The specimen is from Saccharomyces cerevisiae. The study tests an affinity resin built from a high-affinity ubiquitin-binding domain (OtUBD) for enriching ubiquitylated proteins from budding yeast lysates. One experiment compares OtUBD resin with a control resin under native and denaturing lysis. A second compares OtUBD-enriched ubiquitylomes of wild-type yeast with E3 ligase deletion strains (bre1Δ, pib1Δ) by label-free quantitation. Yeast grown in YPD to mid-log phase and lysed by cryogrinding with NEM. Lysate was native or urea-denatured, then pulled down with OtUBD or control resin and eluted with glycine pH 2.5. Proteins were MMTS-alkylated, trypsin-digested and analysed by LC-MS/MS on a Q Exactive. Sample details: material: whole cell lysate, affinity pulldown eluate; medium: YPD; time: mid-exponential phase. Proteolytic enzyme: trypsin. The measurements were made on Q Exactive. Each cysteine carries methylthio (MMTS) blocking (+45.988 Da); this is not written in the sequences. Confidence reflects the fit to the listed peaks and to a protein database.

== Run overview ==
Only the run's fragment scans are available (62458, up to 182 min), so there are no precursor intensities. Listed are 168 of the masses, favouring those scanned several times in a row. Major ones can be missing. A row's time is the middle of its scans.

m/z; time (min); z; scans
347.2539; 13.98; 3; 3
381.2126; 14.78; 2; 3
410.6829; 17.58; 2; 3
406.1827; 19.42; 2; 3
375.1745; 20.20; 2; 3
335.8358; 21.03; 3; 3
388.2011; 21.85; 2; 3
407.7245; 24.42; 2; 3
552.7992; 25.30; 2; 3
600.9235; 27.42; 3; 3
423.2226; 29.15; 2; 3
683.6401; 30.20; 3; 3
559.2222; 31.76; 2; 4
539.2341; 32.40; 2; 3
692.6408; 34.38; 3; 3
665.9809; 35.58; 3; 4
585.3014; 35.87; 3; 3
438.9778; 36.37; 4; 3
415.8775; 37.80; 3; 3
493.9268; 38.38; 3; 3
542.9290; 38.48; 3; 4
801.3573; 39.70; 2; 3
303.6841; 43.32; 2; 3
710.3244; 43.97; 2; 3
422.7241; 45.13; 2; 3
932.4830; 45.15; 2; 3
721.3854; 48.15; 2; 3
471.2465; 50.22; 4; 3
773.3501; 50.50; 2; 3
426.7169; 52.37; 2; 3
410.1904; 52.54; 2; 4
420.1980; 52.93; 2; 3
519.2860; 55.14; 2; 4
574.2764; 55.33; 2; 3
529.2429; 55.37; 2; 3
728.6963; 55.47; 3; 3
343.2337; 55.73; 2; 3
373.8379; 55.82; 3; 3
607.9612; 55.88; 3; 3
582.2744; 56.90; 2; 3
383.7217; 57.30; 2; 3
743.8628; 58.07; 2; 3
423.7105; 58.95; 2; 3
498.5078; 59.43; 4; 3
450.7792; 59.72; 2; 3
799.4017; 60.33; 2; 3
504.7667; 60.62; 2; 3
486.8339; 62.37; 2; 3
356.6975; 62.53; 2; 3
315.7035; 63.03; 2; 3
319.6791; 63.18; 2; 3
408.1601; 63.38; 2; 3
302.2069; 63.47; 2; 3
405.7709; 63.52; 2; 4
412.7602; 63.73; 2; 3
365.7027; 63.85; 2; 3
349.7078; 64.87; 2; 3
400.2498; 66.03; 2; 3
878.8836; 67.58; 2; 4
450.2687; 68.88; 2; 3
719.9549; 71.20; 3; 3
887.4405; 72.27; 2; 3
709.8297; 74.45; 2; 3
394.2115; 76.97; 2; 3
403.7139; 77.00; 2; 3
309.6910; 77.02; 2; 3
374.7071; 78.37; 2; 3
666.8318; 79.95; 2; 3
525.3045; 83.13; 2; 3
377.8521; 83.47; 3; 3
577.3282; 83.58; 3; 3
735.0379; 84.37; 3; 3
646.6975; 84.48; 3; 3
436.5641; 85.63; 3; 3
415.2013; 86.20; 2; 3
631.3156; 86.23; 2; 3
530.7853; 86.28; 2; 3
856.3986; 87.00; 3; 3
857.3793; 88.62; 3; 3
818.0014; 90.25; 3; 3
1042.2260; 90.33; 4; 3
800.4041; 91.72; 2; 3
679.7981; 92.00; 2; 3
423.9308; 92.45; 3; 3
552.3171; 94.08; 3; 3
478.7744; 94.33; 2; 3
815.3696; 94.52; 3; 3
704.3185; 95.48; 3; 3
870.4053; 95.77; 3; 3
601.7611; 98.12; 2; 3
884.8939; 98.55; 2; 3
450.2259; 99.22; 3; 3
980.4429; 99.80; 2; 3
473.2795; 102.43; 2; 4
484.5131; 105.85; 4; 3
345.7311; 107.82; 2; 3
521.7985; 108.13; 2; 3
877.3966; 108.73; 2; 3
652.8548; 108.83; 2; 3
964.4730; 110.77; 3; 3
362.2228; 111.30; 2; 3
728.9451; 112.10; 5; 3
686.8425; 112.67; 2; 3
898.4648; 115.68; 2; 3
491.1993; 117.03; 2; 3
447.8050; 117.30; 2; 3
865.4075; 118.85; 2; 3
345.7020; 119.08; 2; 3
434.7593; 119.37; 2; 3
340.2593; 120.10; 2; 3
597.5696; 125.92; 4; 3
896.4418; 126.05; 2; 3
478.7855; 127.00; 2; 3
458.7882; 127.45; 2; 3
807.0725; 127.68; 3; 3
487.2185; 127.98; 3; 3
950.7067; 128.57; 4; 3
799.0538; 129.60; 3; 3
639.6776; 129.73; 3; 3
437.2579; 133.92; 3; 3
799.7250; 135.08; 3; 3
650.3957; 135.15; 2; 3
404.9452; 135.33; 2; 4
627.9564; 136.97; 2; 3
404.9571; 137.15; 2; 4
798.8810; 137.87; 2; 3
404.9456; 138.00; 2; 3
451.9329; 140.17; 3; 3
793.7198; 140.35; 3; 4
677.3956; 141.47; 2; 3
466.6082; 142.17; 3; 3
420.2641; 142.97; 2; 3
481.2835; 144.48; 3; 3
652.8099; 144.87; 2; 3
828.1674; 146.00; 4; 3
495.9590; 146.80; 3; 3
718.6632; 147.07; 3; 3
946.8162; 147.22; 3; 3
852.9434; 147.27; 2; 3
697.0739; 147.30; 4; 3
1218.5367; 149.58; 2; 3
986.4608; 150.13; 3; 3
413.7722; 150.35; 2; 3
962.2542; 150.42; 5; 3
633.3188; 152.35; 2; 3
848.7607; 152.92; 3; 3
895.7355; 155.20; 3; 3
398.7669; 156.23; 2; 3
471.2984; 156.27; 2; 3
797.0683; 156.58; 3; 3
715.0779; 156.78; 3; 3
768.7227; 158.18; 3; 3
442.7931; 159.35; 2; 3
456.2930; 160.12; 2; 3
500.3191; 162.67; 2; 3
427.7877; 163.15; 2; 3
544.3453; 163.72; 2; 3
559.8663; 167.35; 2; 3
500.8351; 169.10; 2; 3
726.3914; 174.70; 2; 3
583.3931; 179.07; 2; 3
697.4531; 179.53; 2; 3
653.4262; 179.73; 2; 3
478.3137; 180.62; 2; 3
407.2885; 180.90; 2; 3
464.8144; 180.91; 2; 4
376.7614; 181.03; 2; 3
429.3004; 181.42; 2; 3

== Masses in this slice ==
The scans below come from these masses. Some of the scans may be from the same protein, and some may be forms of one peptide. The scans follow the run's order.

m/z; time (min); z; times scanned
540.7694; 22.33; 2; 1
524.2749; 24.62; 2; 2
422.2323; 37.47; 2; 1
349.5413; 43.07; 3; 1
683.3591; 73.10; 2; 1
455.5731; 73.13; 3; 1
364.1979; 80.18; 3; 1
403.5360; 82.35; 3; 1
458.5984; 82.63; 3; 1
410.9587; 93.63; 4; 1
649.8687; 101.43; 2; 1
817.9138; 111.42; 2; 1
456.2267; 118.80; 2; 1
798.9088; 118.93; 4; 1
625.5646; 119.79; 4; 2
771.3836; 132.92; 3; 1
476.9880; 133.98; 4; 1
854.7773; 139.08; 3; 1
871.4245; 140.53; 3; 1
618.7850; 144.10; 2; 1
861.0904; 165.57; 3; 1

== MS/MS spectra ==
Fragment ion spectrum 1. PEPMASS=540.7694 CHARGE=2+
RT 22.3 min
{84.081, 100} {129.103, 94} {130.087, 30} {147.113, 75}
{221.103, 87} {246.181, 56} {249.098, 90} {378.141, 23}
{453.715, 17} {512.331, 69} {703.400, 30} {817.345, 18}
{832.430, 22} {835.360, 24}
Leading candidate: [-17.0265]-QHEAEKEVK, firm, 99%
From: Cell division control protein 48 (CDC48, P25694)
Peak identities: Imm-K-NH3 84.08, y1-H2O 129.10, y1-NH3 130.09, y1 147.11, a2 221.10, y2 246.18, b2 249.10, b3 378.14, y6 703.40, b7-H2O 817.35, b7 835.36

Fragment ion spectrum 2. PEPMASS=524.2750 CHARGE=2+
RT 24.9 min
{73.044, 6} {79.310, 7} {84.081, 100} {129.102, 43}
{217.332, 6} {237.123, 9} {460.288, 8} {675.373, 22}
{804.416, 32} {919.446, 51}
Leading candidate: KDENTALTR, firm, 99%
From: Protein PAM1 (PAM1, P37304)
Peak identities: Imm-K-NH3 84.08, y4 460.29, y6 675.37, y7 804.42, y8 919.45

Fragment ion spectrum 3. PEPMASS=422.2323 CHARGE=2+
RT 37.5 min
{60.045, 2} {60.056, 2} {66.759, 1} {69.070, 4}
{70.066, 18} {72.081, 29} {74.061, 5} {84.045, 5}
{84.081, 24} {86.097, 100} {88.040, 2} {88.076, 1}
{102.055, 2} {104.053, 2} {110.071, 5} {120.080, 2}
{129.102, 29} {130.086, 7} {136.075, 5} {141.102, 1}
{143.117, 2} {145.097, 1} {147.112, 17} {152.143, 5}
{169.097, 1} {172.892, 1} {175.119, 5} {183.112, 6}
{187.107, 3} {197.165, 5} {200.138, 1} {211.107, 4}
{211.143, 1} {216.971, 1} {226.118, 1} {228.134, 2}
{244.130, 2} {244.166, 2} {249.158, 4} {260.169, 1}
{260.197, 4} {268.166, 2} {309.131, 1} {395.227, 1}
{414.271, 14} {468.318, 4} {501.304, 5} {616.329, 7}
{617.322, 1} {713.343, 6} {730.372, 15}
Leading candidate: INDSPGLK, firm, 99%
From: Ubiquitin carboxyl-terminal hydrolase 2 (UBP2, Q01476)
Peak identities: Imm-S 60.05, Imm-P 70.07, Imm-K-NH3 84.08, Imm-L/I 86.10, Imm-D 88.04, y1-H2O 129.10, y1-NH3 130.09, y1 147.11, a2 200.14, b2-NH3 211.11, b2 228.13, y2 260.20, int. PGL 268.17, y4 414.27, y5 501.30, y6 616.33, y7-NH3 713.34, y7 730.37

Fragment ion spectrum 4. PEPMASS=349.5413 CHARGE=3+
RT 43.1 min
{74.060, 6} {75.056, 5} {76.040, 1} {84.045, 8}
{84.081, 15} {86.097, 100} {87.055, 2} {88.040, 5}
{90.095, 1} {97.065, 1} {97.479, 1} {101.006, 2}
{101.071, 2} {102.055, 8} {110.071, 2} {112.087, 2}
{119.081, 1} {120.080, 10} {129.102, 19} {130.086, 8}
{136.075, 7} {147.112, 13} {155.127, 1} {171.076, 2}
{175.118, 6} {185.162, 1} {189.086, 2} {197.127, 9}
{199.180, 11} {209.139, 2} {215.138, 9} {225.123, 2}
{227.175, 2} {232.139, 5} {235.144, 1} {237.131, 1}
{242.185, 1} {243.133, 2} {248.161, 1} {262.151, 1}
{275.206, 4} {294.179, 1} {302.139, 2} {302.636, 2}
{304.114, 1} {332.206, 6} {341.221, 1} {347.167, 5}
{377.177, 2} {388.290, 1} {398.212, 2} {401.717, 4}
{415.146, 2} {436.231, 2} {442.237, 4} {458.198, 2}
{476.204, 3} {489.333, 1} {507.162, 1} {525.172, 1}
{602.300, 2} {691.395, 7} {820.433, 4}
Leading candidate: LLESDTIKK, firm, 99%
From: Ubiquitin carboxyl-terminal hydrolase 2 (UBP2, Q01476)
Peak identities: y1++ 74.06, Imm-E-H2O 84.05, Imm-K-NH3 84.08, Imm-L/I 86.10, Imm-D 88.04, Imm-E 102.06, y1-H2O 129.10, y1-NH3 130.09, y1 147.11, int. TI-H2O 197.13, a2 199.18, int. TI 215.14, int. LE-H2O 225.12, b2 227.18, int. IK 242.19, int. LE 243.13, y2 275.21, int. SDT 304.11, y3 388.29, y7-H2O++ 401.72, b8-NH3++ 442.24, y4 489.33, y6 691.40, y7 820.43

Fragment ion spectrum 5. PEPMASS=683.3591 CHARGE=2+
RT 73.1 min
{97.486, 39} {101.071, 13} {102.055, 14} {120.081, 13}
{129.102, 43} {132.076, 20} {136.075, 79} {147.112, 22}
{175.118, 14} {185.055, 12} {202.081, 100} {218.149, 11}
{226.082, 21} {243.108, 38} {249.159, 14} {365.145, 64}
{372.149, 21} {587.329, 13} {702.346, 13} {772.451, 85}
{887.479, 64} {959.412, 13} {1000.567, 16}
Leading candidate: SNYIDPTKDLAK as its M+1 isotope, firm, 99%
From: Protein PET10 (PET10, P36139)
Peak identities: y1-H2O 129.10, Imm-Y 136.08, y1 147.11, b2-NH3 185.06, b2 202.08, y2 218.15, b3 365.15, y7 772.45, y8 887.48, y9 1000.57

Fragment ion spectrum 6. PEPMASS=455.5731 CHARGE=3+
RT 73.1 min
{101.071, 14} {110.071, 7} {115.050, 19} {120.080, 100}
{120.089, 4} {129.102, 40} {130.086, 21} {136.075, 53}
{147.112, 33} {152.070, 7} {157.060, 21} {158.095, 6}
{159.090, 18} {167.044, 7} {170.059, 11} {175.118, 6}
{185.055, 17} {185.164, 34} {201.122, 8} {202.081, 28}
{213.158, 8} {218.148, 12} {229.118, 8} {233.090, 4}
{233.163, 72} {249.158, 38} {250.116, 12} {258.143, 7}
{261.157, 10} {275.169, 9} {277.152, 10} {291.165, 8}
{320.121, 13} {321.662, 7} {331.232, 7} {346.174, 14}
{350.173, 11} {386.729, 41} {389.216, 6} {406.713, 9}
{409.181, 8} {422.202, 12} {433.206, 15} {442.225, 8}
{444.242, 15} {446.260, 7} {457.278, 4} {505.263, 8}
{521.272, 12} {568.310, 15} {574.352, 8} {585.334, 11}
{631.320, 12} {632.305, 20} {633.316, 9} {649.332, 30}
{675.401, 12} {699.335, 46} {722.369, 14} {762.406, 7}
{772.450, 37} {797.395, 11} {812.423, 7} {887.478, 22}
Leading candidate: SNYIDPTKDLAK, firm, 99%
From: Protein PET10 (PET10, P36139)
Peak identities: y1-H2O 129.10, y1-NH3 130.09, Imm-Y 136.08, y1 147.11, b2-NH3 185.06, y2-NH3 201.12, b2 202.08, y2 218.15, y3 331.23, y7++ 386.73, int. DPTK 442.23, y8++ 444.24, y4 446.26, y5 574.35, y6 675.40, y7 772.45, y8 887.48

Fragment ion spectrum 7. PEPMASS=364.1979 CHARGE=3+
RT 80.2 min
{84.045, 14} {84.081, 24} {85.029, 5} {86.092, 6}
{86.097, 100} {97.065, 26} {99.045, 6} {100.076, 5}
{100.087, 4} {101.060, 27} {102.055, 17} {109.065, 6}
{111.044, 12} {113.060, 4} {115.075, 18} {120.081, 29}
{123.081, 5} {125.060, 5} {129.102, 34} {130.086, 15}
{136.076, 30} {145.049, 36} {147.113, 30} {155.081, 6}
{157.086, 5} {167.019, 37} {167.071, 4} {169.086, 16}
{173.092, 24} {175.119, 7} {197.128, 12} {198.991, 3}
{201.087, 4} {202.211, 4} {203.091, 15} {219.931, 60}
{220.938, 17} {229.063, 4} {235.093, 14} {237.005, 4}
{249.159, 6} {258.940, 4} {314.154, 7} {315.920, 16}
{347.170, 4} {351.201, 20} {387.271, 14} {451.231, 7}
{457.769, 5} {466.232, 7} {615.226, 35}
Leading candidate: unknown

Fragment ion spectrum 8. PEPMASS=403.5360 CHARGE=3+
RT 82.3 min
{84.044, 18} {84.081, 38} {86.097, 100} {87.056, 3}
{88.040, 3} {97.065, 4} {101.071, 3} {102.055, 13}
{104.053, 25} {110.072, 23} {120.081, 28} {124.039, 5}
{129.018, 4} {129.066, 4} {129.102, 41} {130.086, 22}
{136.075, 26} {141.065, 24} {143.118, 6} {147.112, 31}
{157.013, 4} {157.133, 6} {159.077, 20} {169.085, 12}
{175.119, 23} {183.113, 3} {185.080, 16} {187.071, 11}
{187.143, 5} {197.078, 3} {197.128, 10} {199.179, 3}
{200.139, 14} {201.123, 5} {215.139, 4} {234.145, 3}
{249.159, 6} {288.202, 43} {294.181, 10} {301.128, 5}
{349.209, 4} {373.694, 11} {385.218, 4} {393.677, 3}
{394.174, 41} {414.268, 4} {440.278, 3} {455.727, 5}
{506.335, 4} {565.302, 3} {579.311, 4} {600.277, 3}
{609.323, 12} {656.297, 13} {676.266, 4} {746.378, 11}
Leading candidate: GELYHDSIFK, firm, 98%
From: GTPase-activating protein GYP6 (GYP6, P32806)
Peak identities: Imm-E-H2O 84.04, Imm-K-NH3 84.08, Imm-L/I 86.10, Imm-D 88.04, Imm-E 102.06, Imm-H 110.07, Imm-F 120.08, y1-H2O 129.10, y1-NH3 130.09, Imm-Y 136.08, y1 147.11, a2 159.08, int. SI-H2O 183.11, b2 187.07, int. SI 201.12, y2 294.18, int. YH 301.13, y6++ 373.69, b5 600.28, y5 609.32, y6 746.38

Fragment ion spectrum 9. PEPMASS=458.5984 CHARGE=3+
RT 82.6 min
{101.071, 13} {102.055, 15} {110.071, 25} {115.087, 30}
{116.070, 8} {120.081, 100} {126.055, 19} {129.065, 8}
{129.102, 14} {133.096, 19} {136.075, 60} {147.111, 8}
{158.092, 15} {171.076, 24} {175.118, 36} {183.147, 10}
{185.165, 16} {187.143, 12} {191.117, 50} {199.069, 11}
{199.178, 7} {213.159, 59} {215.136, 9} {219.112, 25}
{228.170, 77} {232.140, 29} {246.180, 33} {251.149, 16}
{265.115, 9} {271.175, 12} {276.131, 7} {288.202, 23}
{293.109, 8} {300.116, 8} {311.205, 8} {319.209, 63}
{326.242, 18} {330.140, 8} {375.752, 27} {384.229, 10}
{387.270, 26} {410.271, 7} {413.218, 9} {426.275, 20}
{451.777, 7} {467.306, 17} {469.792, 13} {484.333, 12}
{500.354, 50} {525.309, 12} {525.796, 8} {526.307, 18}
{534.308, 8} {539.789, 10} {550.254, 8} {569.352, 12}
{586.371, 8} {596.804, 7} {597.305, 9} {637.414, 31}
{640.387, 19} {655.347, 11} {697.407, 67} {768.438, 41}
Leading candidate: unidentified

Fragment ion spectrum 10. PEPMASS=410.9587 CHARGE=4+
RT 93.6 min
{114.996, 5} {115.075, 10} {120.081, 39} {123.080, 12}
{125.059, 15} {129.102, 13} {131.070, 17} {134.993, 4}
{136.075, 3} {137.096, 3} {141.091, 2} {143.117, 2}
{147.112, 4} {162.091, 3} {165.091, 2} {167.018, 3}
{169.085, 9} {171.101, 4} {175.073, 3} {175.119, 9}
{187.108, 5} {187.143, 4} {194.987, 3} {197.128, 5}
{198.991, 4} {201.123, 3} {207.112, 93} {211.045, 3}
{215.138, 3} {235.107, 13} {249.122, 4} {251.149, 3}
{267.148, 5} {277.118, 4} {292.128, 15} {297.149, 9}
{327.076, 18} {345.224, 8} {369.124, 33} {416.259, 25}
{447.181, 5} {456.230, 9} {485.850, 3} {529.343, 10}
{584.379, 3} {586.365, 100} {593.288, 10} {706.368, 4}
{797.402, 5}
Leading candidate: SSSNAIEFVLHGHSR, good, 90%
From: Maintenance of telomere capping protein 5 (MTC5, Q03897)
Peak identities: Imm-F 120.08, b2 175.07, y1 175.12, y5++ 297.15, b5 447.18, y4 456.23, y5 593.29, y6 706.37
Probable co-eluting peptide: SFGLAGIR, 2+, precursor 410.74. Ions: b2 235.11, b3 292.13, y3 345.22, y4 416.26, y5 529.34, y6 586.37

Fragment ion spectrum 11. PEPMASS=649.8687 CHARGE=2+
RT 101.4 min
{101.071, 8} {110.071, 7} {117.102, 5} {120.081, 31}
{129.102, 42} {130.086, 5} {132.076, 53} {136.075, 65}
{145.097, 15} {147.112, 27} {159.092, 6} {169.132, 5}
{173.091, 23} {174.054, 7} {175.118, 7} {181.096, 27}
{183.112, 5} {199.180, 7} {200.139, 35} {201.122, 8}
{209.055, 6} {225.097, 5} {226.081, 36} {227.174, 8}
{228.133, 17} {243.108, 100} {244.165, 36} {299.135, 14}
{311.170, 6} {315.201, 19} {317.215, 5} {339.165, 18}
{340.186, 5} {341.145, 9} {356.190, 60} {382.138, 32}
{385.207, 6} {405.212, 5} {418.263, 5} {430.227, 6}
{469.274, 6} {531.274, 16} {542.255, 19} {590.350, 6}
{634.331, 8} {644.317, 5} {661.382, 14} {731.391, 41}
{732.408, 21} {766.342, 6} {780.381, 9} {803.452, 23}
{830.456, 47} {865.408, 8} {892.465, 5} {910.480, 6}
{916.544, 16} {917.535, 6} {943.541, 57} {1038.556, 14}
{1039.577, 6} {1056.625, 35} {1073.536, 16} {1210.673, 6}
Leading candidate: NQILVSITDAPK, firm, 99%
From: Nucleoporin POM152 (POM152, P39685)
Peak identities: Imm-Q 101.07, y1-H2O 129.10, y1-NH3 130.09, y1 147.11, int. SI-H2O 183.11, int. IL-CO 199.18, int. SI 201.12, b2-H2O 225.10, b2-NH3 226.08, int. IL 227.17, b2 243.11, y2 244.17, y3 315.20, b3-NH3 339.17, b3 356.19, y4 430.23, b4 469.27, y5 531.27, y7 731.39, y8 830.46, y9 943.54, y10 1056.63

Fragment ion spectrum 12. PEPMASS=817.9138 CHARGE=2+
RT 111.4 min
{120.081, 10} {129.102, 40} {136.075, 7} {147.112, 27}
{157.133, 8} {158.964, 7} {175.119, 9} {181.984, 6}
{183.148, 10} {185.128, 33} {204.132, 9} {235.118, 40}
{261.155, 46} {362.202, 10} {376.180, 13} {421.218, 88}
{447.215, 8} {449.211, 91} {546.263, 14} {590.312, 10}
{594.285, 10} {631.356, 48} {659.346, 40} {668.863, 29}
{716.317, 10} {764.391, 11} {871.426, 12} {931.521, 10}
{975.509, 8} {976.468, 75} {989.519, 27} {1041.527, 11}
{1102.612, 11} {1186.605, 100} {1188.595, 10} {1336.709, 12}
Leading candidate: [-17.0265]-QTVHPIPDVAFADGGK, firm, 99%
From: Nucleoporin POM152 (POM152, P39685)
Peak identities: Imm-F 120.08, y1-H2O 129.10, y1 147.11, y2 204.13, int. HP 235.12, y3 261.16, y4 376.18, a4 421.22, y5 447.22, b4 449.21, b5 546.26, y6 594.29, a6 631.36, b6 659.35, y8 764.39, b8 871.43, y10 976.47, b10 1041.53, y12 1186.61, b11 1188.60

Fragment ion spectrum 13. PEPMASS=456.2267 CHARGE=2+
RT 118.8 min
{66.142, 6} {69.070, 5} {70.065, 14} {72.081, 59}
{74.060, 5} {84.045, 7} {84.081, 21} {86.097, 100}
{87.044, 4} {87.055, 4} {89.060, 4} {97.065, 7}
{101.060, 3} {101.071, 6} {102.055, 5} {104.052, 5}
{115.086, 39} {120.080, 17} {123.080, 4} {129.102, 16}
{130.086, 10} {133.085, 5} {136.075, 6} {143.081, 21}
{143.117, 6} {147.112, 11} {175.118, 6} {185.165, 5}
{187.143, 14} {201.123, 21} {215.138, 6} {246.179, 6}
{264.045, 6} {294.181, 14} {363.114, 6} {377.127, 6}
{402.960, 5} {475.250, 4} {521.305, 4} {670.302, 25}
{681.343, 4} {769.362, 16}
Leading candidate: AAVCNIFK, firm, 99%
From: tRNA pseudouridine(38/39) synthase (DEG1, P31115)
Peak identities: Imm-V 72.08, Imm-K-NH3 84.08, Imm-L/I 86.10, Imm-N 87.06, a2 115.09, Imm-F 120.08, y1-H2O 129.10, y1-NH3 130.09, b2 143.08, y1 147.11, int. CN 264.05, y2 294.18, int. VCN 363.11, int. CNI 377.13, y4 521.31, y5 670.30

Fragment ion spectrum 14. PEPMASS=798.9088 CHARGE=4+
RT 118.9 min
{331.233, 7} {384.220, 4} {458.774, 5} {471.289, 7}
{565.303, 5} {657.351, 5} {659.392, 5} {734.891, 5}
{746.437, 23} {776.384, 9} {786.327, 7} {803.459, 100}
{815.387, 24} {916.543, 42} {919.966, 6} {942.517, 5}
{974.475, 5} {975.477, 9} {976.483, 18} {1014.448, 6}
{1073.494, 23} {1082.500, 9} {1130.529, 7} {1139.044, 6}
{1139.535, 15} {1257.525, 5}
Leading candidate: SKEVLTSSQSGDNLRTDEESIIGSSQIALK, tentative, 60%
From: Bile pigment transporter 1 (BPT1, P14772), if the peptide is right
Peak identities: y3 331.23, y9++ 458.77, y7 746.44, y8 803.46, y9 916.54, b20-H2O++ 1073.49, b20++ 1082.50, b21-NH3++ 1130.53, b21++ 1139.04

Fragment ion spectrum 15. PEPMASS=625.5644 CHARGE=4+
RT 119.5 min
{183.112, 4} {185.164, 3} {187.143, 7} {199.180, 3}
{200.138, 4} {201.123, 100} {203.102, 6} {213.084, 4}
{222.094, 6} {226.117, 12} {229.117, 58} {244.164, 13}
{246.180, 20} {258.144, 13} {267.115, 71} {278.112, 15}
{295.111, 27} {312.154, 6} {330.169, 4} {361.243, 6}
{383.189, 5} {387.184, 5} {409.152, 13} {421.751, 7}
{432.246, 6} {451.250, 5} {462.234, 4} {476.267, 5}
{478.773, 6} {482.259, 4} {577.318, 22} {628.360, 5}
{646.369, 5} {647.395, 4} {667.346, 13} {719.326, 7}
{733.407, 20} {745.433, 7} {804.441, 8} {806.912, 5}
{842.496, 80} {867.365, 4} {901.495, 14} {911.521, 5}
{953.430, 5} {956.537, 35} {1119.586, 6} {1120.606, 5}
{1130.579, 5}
Leading candidate: LSGEGPFTVKFKHM[+15.9949]DYDGNIVK as its M+1 isotope, tentative, 45%
From: Nucleoporin POM152 (POM152, P39685), if the peptide is right
Peak identities: b2-H2O 183.11, b2 201.12, y2 246.18, b3 258.14, b4 387.18, y8++ 462.23

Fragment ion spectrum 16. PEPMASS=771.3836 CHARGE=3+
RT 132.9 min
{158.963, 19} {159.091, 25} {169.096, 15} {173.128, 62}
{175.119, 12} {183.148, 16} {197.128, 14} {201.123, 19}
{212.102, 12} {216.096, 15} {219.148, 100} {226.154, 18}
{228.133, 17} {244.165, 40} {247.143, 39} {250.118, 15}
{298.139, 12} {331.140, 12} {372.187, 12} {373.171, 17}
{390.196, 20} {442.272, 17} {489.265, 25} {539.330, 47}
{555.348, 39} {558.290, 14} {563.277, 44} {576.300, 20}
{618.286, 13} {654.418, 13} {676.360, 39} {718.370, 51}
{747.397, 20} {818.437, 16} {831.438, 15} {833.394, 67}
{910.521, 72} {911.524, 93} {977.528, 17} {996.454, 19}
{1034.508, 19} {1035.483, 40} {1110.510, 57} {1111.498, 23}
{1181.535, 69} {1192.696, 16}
Leading candidate: VFESLINSQLANYDTQVQDK, good, 90%
From: Recyclin-1 (RCY1, P39531)
Peak identities: a2 219.15, b2 247.14, y3-H2O 372.19, y3-NH3 373.17, y3 390.20, y4 489.27, b5-H2O 558.29, b5 576.30, y6 718.37, y7 833.39, y8 996.45, y9 1110.51, y10 1181.54

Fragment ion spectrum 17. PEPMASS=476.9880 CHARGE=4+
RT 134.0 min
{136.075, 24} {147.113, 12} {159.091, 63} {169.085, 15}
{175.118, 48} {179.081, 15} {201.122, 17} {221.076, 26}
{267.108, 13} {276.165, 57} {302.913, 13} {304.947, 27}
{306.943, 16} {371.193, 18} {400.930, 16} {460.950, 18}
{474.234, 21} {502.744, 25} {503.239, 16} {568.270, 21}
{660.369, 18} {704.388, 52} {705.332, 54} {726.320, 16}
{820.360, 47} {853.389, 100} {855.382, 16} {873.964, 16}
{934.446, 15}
Leading candidate: MKDVLQWAIDHYETR, firm, 99%
From: GTPase-activating protein GYP6 (GYP6, P32806)
Peak identities: Imm-Y 136.08, Imm-W 159.09, y1 175.12, b3-H2O++ 179.08, y2 276.17, b4 474.23, y8++ 502.74, y4 568.27, y5 705.33, y6 820.36

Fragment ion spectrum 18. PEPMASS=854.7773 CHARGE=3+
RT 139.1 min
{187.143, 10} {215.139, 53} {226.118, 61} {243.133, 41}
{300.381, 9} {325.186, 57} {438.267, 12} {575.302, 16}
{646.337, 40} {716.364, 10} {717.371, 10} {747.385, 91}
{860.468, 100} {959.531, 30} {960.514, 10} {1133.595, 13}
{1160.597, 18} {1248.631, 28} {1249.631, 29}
Leading candidate: IEPQVLYDKEVDSSVITAADELK, good, 90%
From: Maintenance of telomere capping protein 5 (MTC5, Q03897)
Peak identities: a2 215.14, int. PQ 226.12, b2 243.13, int. PQV 325.19, int. PQVL 438.27, y5 575.30, y6 646.34, y7 747.39, y8 860.47, y9 959.53, y11 1133.60, y21++ 1160.60, y12 1248.63, y12 iso1 1249.63

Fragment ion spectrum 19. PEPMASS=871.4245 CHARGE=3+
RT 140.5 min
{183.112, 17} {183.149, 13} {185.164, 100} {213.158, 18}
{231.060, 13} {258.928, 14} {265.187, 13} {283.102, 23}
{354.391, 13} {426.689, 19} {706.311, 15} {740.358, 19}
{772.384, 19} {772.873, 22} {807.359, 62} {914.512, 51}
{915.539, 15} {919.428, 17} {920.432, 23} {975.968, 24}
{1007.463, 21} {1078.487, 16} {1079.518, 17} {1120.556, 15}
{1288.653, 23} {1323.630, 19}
Leading candidate: IHQSHLVVPYCPIASITGTGSNDR as its M+1 isotope, good, 90%
From: Nucleoporin POM152 (POM152, P39685)
Peak identities: y7 706.31, y8 807.36, b8 914.51, y9 920.43, y10 1007.46, y13 1288.65, b11 1323.63

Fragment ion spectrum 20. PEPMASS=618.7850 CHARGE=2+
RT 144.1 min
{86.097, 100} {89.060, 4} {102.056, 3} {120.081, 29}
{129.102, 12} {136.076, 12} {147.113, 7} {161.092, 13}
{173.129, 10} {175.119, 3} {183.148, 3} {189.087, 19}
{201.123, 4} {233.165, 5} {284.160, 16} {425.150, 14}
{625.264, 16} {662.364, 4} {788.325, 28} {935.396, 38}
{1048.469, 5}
Leading candidate: TSIFYSLCEK, firm, 99%
From: Bile pigment transporter 1 (BPT1, P14772)
Peak identities: Imm-L/I 86.10, Imm-E 102.06, Imm-F 120.08, y1-H2O 129.10, Imm-Y 136.08, y1 147.11, a2 161.09, int. SI-CO 173.13, b2 189.09, int. SI 201.12, b3-H2O 284.16, y3 425.15, y5 625.26, y6 788.33, y7 935.40, y8 1048.47

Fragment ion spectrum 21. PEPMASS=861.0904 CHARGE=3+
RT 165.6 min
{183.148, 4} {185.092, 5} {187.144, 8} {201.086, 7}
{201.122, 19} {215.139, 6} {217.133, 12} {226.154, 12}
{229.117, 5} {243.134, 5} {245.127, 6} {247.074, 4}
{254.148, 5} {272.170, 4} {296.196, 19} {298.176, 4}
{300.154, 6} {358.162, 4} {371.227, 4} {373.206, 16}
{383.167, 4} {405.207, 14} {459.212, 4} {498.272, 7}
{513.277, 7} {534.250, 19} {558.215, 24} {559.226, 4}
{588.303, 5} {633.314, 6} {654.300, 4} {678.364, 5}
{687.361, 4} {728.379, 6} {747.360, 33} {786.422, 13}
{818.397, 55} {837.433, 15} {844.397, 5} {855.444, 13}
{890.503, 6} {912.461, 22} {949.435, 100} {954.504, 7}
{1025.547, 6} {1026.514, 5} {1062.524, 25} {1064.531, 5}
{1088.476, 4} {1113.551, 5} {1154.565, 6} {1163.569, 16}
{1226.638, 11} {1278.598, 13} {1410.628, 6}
Leading candidate: not identified

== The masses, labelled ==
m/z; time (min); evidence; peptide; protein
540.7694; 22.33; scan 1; [-17.0265]-QHEAEKEVK; CDC48
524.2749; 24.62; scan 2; KDENTALTR; PAM1
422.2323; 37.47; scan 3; INDSPGLK; UBP2
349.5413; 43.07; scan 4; LLESDTIKK; UBP2
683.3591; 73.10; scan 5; SNYIDPTKDLAK as its M+1 isotope; PET10
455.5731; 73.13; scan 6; SNYIDPTKDLAK; PET10
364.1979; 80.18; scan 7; no label; -
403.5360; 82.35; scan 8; GELYHDSIFK; GYP6
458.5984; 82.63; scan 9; no label; -
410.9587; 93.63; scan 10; SSSNAIEFVLHGHSR; MTC5
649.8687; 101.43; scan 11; NQILVSITDAPK; POM152
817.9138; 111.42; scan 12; [-17.0265]-QTVHPIPDVAFADGGK; POM152
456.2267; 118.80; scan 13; AAVCNIFK; DEG1
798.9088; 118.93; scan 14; SKEVLTSSQSGDNLRTDEESIIGSSQIALK (uncertain); BPT1, if the peptide is right
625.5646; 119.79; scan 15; LSGEGPFTVKFKHM[+15.9949]DYDGNIVK as its M+1 isotope (only a guess); POM152, if the peptide is right
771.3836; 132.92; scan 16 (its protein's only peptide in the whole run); VFESLINSQLANYDTQVQDK; RCY1 (rests on one peptide)
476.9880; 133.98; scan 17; MKDVLQWAIDHYETR; GYP6
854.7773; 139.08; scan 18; IEPQVLYDKEVDSSVITAADELK; MTC5
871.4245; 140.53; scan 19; IHQSHLVVPYCPIASITGTGSNDR as its M+1 isotope; POM152
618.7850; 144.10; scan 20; TSIFYSLCEK; BPT1
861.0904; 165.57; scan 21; no label; -

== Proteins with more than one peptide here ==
- Scans 3 and 4: 2 peptides of Ubiquitin carboxyl-terminal hydrolase 2 (UBP2, Q01476). These scans cover residues 611-618 and 1133-1141 of its 1272 residues.
- Scans 8 and 17: 2 peptides of GTPase-activating protein GYP6 (GYP6, P32806). These scans cover residues 1-15 and 26-35 of its 458 residues.
- Scans 10 and 18: 2 peptides of Maintenance of telomere capping protein 5 (MTC5, Q03897). These scans cover residues 101-115 and 667-689 of its 1148 residues.
- Scans 11, 12 and 19: 3 peptides of Nucleoporin POM152 (POM152, P39685). These scans cover residues 368-391, 1029-1044 and 1137-1148 of its 1337 residues. Scan 15 may belong here too.